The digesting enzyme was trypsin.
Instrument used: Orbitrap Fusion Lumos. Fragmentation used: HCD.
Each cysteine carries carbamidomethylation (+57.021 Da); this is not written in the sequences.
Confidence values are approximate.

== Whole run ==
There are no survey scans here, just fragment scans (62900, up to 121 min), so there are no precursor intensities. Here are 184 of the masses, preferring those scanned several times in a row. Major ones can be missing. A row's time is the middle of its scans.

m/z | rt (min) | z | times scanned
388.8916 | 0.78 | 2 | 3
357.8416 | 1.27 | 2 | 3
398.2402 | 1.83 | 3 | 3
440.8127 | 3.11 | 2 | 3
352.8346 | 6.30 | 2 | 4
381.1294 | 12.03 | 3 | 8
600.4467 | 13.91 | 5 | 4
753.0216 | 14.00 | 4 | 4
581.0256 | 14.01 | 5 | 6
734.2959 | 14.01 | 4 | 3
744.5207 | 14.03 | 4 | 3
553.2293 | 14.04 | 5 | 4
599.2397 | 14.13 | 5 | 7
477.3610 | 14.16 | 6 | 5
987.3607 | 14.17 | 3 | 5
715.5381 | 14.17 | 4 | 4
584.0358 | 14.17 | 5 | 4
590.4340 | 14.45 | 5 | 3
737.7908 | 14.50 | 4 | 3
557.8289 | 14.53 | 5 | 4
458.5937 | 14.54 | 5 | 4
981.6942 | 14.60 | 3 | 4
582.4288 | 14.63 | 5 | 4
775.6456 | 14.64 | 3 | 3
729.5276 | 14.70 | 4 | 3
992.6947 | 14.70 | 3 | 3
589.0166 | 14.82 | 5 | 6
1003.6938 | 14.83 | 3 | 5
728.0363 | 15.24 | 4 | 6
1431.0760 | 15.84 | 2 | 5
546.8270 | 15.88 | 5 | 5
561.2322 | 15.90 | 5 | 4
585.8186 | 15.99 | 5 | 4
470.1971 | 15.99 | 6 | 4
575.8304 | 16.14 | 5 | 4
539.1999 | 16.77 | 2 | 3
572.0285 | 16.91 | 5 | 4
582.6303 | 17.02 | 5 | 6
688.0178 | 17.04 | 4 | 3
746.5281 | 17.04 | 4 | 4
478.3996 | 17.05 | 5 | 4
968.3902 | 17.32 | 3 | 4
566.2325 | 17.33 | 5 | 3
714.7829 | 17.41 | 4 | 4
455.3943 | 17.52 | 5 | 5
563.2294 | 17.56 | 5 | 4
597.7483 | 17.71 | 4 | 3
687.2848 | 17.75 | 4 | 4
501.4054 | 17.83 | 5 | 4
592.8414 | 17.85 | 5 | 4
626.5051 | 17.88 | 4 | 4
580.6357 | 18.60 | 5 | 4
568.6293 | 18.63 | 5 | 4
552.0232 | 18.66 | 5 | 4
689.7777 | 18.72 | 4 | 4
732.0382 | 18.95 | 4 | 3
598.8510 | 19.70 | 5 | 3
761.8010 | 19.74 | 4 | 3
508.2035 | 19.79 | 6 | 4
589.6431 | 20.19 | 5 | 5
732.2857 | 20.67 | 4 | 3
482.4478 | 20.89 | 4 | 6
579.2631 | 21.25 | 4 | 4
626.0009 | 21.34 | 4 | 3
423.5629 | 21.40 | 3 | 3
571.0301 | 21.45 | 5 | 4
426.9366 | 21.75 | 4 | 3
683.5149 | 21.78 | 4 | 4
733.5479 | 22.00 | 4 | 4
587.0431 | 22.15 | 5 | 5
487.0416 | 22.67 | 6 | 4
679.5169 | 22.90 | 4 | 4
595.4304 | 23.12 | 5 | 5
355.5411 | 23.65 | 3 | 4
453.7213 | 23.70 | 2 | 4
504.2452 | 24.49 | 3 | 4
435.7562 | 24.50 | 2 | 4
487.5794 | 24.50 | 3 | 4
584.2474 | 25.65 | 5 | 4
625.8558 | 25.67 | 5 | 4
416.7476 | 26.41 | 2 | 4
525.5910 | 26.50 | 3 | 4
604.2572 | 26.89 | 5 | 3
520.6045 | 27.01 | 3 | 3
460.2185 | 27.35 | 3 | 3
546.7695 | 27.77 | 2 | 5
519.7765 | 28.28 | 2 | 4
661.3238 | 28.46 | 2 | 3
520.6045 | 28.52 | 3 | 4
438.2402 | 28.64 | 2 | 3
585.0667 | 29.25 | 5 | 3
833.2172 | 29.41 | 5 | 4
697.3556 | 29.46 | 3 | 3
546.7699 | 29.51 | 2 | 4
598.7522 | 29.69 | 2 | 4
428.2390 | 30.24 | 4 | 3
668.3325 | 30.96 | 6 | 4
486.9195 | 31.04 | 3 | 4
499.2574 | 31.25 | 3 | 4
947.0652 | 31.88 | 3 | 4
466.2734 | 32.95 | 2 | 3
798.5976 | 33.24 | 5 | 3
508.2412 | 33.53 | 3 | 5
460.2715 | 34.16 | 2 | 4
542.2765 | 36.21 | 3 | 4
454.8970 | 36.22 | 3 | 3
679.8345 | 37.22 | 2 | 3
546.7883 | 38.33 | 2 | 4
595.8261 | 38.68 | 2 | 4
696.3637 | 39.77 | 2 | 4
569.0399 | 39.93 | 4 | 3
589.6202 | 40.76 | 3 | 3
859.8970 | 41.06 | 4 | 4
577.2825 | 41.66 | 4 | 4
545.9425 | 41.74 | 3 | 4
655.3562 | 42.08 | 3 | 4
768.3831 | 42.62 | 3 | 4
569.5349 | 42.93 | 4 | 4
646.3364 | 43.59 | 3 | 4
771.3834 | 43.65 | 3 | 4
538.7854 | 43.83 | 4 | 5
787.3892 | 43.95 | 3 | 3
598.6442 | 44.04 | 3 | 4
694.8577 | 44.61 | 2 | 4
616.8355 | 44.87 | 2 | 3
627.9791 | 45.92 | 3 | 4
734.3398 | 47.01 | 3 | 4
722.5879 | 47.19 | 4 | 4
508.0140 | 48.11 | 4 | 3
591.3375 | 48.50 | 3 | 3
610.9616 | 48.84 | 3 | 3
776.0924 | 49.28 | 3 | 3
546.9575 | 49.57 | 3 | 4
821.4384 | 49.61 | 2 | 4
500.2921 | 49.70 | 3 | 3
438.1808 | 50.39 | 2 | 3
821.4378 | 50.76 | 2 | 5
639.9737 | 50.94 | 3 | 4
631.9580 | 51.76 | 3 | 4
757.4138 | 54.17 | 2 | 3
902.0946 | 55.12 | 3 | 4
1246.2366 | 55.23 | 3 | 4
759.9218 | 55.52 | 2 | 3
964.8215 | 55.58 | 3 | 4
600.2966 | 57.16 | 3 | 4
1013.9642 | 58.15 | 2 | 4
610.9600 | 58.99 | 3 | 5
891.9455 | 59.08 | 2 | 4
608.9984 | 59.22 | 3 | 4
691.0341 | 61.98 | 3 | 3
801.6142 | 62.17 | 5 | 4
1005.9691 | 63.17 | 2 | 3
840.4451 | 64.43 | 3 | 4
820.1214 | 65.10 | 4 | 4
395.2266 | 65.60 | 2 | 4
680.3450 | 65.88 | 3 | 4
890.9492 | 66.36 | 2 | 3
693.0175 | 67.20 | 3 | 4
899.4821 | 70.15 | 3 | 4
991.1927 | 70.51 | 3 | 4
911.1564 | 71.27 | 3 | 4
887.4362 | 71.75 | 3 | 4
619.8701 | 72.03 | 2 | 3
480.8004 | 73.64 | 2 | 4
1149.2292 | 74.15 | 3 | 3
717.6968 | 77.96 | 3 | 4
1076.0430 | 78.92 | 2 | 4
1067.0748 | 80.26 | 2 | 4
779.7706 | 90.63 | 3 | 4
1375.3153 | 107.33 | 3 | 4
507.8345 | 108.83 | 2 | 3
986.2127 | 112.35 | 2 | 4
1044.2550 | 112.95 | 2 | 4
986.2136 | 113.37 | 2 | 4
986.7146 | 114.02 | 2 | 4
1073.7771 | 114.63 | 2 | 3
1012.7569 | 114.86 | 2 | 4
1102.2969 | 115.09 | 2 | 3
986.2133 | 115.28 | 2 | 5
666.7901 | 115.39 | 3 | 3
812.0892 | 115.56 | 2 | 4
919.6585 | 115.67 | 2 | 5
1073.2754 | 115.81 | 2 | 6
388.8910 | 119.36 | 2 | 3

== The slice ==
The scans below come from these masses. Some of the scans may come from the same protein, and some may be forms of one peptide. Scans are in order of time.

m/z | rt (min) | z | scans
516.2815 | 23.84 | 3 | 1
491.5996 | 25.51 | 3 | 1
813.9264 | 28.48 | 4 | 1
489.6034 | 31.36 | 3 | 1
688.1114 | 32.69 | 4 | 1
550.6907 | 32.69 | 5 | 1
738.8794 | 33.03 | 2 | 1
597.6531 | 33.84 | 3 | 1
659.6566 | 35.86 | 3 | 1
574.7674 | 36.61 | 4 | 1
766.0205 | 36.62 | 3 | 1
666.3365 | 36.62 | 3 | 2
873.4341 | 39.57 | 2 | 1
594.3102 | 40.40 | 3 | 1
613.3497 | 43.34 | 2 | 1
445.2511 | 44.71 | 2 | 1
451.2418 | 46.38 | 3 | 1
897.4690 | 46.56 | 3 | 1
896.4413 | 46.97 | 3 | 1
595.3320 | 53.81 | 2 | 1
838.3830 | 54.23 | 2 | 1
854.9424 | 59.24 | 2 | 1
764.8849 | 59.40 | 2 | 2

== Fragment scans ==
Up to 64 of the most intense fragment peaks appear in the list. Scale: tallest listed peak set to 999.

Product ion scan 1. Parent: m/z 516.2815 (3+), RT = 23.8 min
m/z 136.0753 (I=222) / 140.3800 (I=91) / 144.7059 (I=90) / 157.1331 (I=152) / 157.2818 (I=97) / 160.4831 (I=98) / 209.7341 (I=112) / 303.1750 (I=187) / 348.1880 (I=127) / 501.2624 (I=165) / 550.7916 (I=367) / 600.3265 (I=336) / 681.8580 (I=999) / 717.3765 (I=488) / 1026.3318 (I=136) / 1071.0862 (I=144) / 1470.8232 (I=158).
Candidate peptides: {"IAYVVENARVEQR": "99%"}
Identified fragments: 136.0753: immonium Y, 157.1331: a2, 303.1750: y2, 348.1880: b3, 501.2624: y8(2+), 550.7916: y9(2+), 600.3265: y10(2+), 681.8580: y11(2+), 717.3765: y12(2+)

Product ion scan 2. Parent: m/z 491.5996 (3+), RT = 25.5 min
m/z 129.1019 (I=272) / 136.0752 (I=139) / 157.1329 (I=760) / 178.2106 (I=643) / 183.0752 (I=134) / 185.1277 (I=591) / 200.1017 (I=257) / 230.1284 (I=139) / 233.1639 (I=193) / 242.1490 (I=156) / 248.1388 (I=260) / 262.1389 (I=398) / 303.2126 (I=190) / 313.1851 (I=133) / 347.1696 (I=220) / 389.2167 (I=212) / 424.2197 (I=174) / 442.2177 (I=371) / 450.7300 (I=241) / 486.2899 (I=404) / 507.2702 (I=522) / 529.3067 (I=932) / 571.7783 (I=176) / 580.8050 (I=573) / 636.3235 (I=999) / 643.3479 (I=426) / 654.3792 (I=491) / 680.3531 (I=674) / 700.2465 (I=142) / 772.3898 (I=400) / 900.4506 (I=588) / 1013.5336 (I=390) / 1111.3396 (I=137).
Candidate peptides: {"LAQFLQENPERK": "99%"}
Identified fragments: 129.1019: y1-H2O, 157.1329: a2, 185.1277: b2, 200.1017: int(AQ), 242.1490: int(LQ), 303.2126: y2, 313.1851: b3, 347.1696: int(AQF), 389.2167: int(QFL), 442.2177: y7-NH3(2+), 450.7300: y7(2+), 507.2702: y8(2+), 529.3067: y4, 580.8050: y9(2+), 636.3235: y10-NH3(2+), 643.3479: y5, 680.3531: y11(2+), 772.3898: y6, 900.4506: y7, 1013.5336: y8

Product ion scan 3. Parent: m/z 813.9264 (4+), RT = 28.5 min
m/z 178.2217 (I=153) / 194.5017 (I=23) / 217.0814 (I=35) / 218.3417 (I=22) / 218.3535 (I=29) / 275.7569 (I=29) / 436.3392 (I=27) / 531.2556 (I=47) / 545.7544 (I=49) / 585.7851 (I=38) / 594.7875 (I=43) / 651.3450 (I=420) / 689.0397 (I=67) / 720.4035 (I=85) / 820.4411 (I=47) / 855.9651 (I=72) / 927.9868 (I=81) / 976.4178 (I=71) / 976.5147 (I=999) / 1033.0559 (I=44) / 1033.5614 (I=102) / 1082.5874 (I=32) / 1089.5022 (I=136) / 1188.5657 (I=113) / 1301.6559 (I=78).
Candidate peptides: {"SEEESKTAGGIVLPGSAAEKPNRGEVVAVGTGR": "90%"}
Identified fragments: 217.0814: b2, 585.7851: b12-H2O(2+), 594.7875: b12(2+), 651.3450: y20(3+), 689.0397: y21(3+), 720.4035: y14(2+), 820.4411: y16(2+), 855.9651: y17(2+), 927.9868: y19(2+), 976.4178: b10, 976.5147: y20(2+), 1033.0559: y21(2+), 1033.5614: y21(2+) 13C, 1082.5874: y22(2+), 1089.5022: b11, 1188.5657: b12, 1301.6559: b13

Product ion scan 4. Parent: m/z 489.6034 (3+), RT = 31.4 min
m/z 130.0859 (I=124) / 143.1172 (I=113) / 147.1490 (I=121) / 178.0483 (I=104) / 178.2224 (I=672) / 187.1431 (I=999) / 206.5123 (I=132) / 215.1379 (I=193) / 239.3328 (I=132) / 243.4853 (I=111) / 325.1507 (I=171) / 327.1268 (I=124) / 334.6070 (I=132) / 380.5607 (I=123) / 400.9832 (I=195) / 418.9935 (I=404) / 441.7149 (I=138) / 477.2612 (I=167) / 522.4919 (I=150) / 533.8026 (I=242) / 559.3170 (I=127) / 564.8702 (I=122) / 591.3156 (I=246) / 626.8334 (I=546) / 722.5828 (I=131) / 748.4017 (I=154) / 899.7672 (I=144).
Candidate peptides: {"TLADLGLSHAGNVAK": "90%"}
Identified fragments: 130.0859: y1-NH3, 187.1431: a2, 215.1379: b2, 477.2612: y10(2+), 533.8026: y11(2+), 559.3170: y6, 591.3156: y12(2+), 626.8334: y13(2+)

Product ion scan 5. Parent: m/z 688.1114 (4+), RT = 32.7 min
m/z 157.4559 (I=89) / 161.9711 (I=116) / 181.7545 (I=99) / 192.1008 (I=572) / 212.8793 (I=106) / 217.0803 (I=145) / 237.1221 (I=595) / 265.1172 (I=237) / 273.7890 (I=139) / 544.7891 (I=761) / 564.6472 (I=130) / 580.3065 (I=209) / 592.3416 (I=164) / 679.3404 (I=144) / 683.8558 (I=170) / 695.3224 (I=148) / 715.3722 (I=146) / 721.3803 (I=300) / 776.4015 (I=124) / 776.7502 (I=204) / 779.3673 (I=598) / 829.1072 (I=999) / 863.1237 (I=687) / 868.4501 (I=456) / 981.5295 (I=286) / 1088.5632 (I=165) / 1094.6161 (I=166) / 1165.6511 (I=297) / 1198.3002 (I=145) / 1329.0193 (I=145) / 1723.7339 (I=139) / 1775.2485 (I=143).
Candidate peptides: {"YTGTEQQHLKGNNIALIFEKTSTR": "90%"}
Identified fragments: 237.1221: a2, 265.1172: b2, 564.6472: y15(3+), 592.3416: y5, 683.8558: p-NH3(4+), 721.3803: y6, 829.1072: y22(3+), 868.4501: y7, 981.5295: y8, 1094.6161: y9, 1165.6511: y10

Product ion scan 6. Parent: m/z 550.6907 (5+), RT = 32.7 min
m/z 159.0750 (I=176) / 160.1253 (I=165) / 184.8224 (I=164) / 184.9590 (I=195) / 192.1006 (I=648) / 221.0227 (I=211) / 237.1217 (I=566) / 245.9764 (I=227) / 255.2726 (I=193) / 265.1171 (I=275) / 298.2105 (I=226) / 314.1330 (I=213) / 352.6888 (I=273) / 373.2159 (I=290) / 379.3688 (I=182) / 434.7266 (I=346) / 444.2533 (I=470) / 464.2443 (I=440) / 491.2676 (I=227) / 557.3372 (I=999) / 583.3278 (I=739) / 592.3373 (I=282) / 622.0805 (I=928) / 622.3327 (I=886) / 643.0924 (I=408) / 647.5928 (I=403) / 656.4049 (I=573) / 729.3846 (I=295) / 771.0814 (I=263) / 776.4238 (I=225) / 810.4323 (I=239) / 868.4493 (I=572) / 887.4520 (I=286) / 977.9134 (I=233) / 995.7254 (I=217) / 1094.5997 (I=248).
Same neutral mass as scan 5, in a different charge state and at about the same time. The peaks in common include that scan's b2, y5, y7 and y9.
Candidate peptides: {"YTGTEQQHLKGNNIALIFEKTSTR": "90%"}
Identified fragments: 237.1217: a2, 265.1171: b2, 298.2105: int(IAL), 434.7266: y7(2+), 464.2443: y4, 491.2676: y8(2+), 583.3278: y10(2+), 592.3373: y5, 776.4238: y20(3+), 868.4493: y7, 1094.5997: y9

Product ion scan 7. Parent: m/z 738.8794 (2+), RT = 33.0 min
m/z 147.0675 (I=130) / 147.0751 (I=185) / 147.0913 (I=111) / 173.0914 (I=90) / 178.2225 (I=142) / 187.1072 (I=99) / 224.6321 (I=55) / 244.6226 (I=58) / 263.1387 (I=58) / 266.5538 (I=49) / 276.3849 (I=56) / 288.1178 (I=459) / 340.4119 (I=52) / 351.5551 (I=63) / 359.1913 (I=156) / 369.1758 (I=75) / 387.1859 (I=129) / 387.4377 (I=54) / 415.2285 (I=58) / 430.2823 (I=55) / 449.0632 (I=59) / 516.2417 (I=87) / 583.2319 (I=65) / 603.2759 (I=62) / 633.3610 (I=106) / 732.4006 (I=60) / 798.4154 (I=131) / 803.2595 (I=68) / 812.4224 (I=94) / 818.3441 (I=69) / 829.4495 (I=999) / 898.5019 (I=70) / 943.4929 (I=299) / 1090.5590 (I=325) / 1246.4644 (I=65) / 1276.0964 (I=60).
Candidate peptides: {"TADVFNPSTGQAVR[+14.0157]": "35%"}
Identified fragments: 173.0914: b2, 288.1178: b3, 359.1913: a4, 369.1758: b4-H2O, 387.1859: b4, 415.2285: y8(2+), 516.2417: b5-H2O, 732.4006: y7, 812.4224: y8-NH3, 829.4495: y8, 943.4929: y9, 1090.5590: y10

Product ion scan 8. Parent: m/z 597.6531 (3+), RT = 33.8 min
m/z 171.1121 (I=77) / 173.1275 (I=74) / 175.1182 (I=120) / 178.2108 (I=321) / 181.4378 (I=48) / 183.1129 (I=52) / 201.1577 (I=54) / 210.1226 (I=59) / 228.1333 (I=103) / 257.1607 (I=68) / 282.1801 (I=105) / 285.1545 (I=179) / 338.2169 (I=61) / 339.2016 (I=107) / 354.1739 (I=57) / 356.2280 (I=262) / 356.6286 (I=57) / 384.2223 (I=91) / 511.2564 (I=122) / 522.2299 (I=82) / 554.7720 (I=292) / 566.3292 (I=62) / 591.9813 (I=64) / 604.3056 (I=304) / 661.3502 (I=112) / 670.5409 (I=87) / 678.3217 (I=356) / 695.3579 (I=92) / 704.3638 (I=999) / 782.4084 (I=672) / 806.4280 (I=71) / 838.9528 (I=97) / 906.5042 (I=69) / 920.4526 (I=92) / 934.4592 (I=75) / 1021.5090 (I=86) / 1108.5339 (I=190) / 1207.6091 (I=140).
Candidate peptides: {"GGLGVSIVSTNKGVMTDR": "99%"}
Identified fragments: 171.1121: int(GL), 175.1182: y1, 210.1226: b3-H2O, 228.1333: b3, 257.1607: a4, 285.1545: b4, 356.2280: a5, 384.2223: b5, 511.2564: y9(2+), 522.2299: y4, 554.7720: y10(2+), 566.3292: b7-H2O, 604.3056: y11(2+), 678.3217: y6, 695.3579: y13-H2O(2+), 704.3638: y13(2+), 782.4084: y15(2+), 838.9528: y16(2+), 920.4526: y8, 1021.5090: y9, 1108.5339: y10, 1207.6091: y11

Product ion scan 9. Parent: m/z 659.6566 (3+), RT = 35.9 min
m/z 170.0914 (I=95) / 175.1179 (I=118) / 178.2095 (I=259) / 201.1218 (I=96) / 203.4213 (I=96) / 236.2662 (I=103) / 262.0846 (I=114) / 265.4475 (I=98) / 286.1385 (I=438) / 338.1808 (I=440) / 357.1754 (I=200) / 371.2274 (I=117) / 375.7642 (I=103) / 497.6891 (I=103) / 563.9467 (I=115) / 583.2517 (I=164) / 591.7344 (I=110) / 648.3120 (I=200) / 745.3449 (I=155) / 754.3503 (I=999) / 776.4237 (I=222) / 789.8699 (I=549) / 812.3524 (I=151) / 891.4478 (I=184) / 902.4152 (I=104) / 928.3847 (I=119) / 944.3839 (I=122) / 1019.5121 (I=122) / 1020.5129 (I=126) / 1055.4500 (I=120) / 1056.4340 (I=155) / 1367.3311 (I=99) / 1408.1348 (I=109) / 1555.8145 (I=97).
Candidate peptides: {"LGDIAPDFEQDSSEGKIR": "90%"}
Identified fragments: 175.1179: y1, 286.1385: b3, 357.1754: int(GDIA), 648.3120: y11(2+), 745.3449: y13-H2O(2+), 754.3503: y13(2+), 776.4237: y7, 789.8699: y14(2+), 891.4478: y8, 1019.5121: y9, 1020.5129: y9 13C

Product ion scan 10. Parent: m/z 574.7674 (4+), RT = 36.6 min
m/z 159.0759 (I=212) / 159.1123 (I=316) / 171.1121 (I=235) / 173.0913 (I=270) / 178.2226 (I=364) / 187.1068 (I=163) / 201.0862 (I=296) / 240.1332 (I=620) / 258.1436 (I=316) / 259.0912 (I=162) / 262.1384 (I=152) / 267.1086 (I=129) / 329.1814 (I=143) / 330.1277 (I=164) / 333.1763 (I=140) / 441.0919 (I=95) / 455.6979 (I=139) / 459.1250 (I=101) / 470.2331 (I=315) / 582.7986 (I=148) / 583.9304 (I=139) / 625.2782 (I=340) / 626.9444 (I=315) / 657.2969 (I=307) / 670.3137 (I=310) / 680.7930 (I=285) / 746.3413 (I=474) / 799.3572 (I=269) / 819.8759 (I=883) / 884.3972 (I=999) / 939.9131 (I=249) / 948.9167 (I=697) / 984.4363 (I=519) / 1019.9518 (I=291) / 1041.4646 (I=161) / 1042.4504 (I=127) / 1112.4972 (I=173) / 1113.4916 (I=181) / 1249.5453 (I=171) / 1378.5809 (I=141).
Candidate peptides: {"ASVAAEEFLEHANQEAEHADK": "99%"}
Identified fragments: 159.0759: b2, 159.1123: int(SV-CO), 171.1121: int(VA), 173.0913: int(AE-CO), 187.1068: int(SV), 201.0862: int(AE), 240.1332: b3-H2O, 258.1436: b3, 259.0912: int(EE), 262.1384: y2, 267.1086: int(EH), 329.1814: b4, 330.1277: int(AEE), 333.1763: y3, 455.6979: y8-NH3(2+), 470.2331: y4, 625.2782: y11(2+), 670.3137: y6, 680.7930: y12-H2O(2+), 746.3413: y13(2+), 799.3572: y7, 819.8759: y14(2+), 884.3972: y15(2+), 939.9131: y16-H2O(2+), 948.9167: y16(2+), 984.4363: y17(2+), 1019.9518: y18(2+), 1041.4646: y9, 1112.4972: y10, 1113.4916: y10 13C, 1249.5453: y11, 1378.5809: y12

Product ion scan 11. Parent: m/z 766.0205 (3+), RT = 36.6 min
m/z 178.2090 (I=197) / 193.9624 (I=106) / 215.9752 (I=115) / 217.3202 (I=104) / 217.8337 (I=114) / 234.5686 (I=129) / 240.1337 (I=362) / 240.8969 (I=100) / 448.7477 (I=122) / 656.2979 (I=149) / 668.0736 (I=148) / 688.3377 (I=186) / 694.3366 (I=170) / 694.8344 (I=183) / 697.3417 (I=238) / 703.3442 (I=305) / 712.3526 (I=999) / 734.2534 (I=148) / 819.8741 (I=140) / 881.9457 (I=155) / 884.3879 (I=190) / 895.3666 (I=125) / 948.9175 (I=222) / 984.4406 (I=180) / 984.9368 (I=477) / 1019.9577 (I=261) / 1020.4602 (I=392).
Same neutral mass as scan 10, in a different charge state and at about the same time. The peaks in common include scan 10's y14(2+), y15(2+), y16(2+), y17(2+) and y18(2+).
Candidate peptides: {"ASVAAEEFLEHANQEAEHADK": "90%"}
Identified fragments: 240.1337: b3-H2O, 819.8741: y14(2+), 884.3879: y15(2+), 948.9175: y16(2+), 984.4406: y17(2+), 1019.9577: y18(2+), 1020.4602: y18(2+) 13C

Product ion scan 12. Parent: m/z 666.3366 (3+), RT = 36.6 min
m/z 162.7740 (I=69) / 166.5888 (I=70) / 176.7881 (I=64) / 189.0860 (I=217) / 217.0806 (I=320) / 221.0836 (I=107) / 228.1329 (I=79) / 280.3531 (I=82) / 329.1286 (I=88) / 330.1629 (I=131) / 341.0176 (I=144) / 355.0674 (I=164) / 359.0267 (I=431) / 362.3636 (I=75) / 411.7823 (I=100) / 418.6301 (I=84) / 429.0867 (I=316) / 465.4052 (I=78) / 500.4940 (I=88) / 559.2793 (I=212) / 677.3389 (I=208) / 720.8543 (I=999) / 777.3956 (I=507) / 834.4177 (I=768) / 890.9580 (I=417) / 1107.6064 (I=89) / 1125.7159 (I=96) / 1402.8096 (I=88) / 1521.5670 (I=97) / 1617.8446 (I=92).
Candidate peptides: {"SELNLSTDETRVSYGIGR": "90%"}
Identified fragments: 189.0860: a2, 217.0806: b2, 228.1329: int(LN), 330.1629: b3, 677.3389: y12(2+), 720.8543: y13(2+), 777.3956: y14(2+), 834.4177: y15(2+), 890.9580: y16(2+)

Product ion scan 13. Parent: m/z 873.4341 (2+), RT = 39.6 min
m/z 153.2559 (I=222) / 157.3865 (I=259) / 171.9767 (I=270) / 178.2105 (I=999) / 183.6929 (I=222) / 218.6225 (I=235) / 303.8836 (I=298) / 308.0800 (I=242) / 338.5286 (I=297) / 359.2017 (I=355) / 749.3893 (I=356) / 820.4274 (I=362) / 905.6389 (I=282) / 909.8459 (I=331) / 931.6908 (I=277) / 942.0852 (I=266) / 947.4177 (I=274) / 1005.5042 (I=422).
Candidate peptides: {"AVGPETWNAAYVQPSR": "90%"}
Identified fragments: 359.2017: y3, 749.3893: y6, 820.4274: y7, 1005.5042: y9

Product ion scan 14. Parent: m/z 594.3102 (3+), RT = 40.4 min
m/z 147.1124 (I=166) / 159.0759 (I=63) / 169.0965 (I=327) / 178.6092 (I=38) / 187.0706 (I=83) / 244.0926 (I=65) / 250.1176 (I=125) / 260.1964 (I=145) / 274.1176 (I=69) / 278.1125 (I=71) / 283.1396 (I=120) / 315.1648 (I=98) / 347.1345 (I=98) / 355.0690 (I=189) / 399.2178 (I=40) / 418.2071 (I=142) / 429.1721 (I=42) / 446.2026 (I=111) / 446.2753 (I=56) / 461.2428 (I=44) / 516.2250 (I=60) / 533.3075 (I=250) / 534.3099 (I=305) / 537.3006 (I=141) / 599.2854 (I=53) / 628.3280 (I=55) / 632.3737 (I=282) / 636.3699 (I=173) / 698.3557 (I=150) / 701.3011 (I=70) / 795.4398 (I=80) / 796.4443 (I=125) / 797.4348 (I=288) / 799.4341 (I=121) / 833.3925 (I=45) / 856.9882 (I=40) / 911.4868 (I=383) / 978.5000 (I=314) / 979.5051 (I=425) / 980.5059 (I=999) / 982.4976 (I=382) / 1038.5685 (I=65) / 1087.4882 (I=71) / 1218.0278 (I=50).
Candidate peptides: {"GEGVLADTGALVVETGHR": "90%"}
Identified fragments: 159.0759: a2, 187.0706: b2, 244.0926: b3, 399.2178: y7(2+), 599.2854: y5, 698.3557: y6, 797.4348: y7, 1038.5685: y10

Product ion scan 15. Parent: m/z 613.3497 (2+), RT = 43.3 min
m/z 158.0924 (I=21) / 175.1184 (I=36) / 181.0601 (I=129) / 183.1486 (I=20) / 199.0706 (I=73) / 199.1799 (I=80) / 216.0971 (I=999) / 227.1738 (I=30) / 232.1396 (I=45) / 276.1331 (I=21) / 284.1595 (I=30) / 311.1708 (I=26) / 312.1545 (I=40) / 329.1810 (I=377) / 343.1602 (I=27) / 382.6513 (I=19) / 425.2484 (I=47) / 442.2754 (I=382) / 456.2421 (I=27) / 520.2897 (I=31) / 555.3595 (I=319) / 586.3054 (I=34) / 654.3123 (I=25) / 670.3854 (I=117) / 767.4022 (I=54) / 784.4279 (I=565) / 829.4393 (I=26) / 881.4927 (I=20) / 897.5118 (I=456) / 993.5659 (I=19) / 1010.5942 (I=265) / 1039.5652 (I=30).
Candidate peptides: no reliable match

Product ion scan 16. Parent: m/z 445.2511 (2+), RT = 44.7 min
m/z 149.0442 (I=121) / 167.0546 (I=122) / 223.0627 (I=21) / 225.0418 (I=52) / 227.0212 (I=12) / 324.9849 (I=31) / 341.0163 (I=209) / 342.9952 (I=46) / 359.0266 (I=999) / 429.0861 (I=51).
Candidate peptides: {"QMDRVLK": "60%"}
Identified fragments: nothing assigned

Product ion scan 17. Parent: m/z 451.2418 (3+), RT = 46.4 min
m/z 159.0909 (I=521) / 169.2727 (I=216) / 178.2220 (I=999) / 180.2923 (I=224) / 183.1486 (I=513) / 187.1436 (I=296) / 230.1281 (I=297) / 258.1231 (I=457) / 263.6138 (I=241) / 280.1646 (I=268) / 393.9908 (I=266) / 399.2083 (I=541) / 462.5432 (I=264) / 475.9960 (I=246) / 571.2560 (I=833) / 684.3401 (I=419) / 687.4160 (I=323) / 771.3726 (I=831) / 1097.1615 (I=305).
Candidate peptides: {"WAIPISLGDSHR": "90%"}
Identified fragments: 159.0909: immonium W, 230.1281: a2, 258.1231: b2, 399.2083: y3, 571.2560: y5, 684.3401: y6, 771.3726: y7

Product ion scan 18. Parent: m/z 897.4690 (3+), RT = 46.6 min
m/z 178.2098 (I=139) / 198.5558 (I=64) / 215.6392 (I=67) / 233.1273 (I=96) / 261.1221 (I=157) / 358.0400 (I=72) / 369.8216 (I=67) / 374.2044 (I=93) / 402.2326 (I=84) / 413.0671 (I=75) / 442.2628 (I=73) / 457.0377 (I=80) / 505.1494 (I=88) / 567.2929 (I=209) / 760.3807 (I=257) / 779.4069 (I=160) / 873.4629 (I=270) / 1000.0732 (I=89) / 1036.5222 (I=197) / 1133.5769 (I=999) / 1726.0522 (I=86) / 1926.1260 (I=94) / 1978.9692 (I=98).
Candidate peptides: {"AKIELSSAQSTDVNLPYITADATGPK": "60%"}
Identified fragments: 233.1273: int(PY-CO), 261.1221: int(PY), 374.2044: int(LPY), 402.2326: y4, 442.2628: b4, 567.2929: y11(2+), 760.3807: y8, 779.4069: b15(2+), 873.4629: y9, 1036.5222: y10, 1133.5769: y11

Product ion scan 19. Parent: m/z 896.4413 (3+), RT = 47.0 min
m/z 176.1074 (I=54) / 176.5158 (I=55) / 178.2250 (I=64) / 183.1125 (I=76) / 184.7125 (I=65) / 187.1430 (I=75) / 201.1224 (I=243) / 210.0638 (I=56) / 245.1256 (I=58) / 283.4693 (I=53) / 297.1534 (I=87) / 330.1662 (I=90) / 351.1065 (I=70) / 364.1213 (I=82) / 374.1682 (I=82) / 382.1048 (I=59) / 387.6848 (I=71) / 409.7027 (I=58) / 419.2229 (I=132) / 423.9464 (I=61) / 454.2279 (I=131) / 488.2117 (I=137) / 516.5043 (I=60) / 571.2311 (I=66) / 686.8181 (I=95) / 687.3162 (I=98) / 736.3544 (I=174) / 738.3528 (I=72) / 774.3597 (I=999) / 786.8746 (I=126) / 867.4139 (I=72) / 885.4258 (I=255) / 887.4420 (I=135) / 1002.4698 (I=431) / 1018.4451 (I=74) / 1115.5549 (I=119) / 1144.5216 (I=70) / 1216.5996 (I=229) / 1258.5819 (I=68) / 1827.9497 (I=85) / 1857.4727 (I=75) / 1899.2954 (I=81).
Candidate peptides: {"EVDGVKQEPFENVTIDIPEESQGK": "90%"}
Identified fragments: 201.1224: a2, 245.1256: int(PF), 330.1662: int(TID), 374.1682: int(EPF), 387.6848: y7(2+), 419.2229: y4, 488.2117: int(PFEN), 571.2311: int(PEESQ), 686.8181: b12(2+), 687.3162: b12(2+) 13C, 736.3544: b13(2+), 774.3597: y7, 786.8746: b14(2+), 867.4139: b8-H2O, 885.4258: b8, 887.4420: y8, 1002.4698: y9, 1115.5549: y10, 1216.5996: y11, 1258.5819: b11

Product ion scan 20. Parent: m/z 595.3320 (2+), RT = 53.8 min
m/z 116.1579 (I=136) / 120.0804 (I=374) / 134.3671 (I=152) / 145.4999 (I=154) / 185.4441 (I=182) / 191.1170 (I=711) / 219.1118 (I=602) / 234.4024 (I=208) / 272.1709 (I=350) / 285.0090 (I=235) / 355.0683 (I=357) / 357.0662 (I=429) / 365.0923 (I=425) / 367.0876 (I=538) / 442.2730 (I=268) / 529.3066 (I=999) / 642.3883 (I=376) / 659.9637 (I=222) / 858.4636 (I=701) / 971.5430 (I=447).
Candidate peptides: {"AFLDTLSGLPR": "99%"}
Identified fragments: 120.0804: immonium F, 191.1170: a2, 219.1118: b2, 272.1709: y2, 442.2730: y4, 529.3066: y5, 642.3883: y6, 858.4636: y8, 971.5430: y9

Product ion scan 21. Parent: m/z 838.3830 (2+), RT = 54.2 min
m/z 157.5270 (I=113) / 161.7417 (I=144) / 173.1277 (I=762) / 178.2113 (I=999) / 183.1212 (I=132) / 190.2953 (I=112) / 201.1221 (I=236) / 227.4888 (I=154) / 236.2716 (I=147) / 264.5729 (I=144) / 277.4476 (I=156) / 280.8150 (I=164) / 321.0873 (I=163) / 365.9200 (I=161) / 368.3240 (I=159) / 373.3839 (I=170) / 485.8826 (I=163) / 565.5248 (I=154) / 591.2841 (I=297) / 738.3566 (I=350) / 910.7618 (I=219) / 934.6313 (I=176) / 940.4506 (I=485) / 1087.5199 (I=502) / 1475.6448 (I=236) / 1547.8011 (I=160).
Candidate peptides: {"TVGDDTFTTFTWER": "90%"}
Identified fragments: 173.1277: a2, 201.1221: b2, 591.2841: y4, 738.3566: y5, 940.4506: y7, 1087.5199: y8, 1475.6448: y12

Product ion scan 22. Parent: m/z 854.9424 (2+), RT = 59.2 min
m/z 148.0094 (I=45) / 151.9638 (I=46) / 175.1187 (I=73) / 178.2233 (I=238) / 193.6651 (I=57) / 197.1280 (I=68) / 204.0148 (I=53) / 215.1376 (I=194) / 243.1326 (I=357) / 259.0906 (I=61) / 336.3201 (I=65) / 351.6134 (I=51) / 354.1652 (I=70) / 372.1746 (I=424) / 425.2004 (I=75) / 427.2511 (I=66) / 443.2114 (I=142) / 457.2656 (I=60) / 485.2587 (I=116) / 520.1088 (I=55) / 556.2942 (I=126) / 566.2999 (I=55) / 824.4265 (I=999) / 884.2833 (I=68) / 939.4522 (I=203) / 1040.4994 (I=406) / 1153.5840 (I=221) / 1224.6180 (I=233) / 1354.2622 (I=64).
Candidate peptides: {"LEEIALTDPYFIER": "99%"}
Identified fragments: 175.1187: y1, 215.1376: a2, 243.1326: b2, 259.0906: int(EE), 354.1652: b3-H2O, 372.1746: b3, 427.2511: int(EIAL), 443.2114: int(EEIA), 457.2656: a4, 485.2587: b4, 556.2942: b5, 824.4265: y6, 939.4522: y7, 1040.4994: y8, 1153.5840: y9, 1224.6180: y10

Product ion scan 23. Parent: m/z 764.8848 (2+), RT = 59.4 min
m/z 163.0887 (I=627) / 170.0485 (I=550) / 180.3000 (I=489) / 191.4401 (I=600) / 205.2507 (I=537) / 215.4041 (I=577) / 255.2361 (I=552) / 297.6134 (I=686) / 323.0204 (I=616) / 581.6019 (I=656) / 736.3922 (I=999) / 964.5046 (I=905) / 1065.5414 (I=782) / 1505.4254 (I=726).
Candidate peptides: {"GFSTATDLADYLVR": "60%"}
Identified fragments: 736.3922: y6, 964.5046: y8, 1065.5414: y9

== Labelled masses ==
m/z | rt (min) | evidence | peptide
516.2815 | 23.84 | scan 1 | IAYVVENARVEQR
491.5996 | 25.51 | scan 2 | LAQFLQENPERK
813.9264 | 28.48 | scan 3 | SEEESKTAGGIVLPGSAAEKPNRGEVVAVGTGR
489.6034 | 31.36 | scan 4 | TLADLGLSHAGNVAK
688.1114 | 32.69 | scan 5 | YTGTEQQHLKGNNIALIFEKTSTR
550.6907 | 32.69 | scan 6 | YTGTEQQHLKGNNIALIFEKTSTR
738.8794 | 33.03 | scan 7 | TADVFNPSTGQAVR[+14.0157] (only a guess)
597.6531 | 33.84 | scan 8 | GGLGVSIVSTNKGVMTDR
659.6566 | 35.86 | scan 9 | LGDIAPDFEQDSSEGKIR
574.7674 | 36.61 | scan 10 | ASVAAEEFLEHANQEAEHADK
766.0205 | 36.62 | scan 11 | ASVAAEEFLEHANQEAEHADK
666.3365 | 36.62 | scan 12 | SELNLSTDETRVSYGIGR
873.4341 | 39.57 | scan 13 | AVGPETWNAAYVQPSR
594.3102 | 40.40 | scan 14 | GEGVLADTGALVVETGHR
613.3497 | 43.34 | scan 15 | unknown
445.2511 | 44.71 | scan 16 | QMDRVLK (uncertain)
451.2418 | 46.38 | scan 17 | WAIPISLGDSHR
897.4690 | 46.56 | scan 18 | AKIELSSAQSTDVNLPYITADATGPK (uncertain)
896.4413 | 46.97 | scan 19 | EVDGVKQEPFENVTIDIPEESQGK
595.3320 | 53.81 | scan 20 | AFLDTLSGLPR
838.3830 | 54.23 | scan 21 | TVGDDTFTTFTWER
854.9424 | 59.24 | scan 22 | LEEIALTDPYFIER
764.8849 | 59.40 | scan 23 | GFSTATDLADYLVR (uncertain)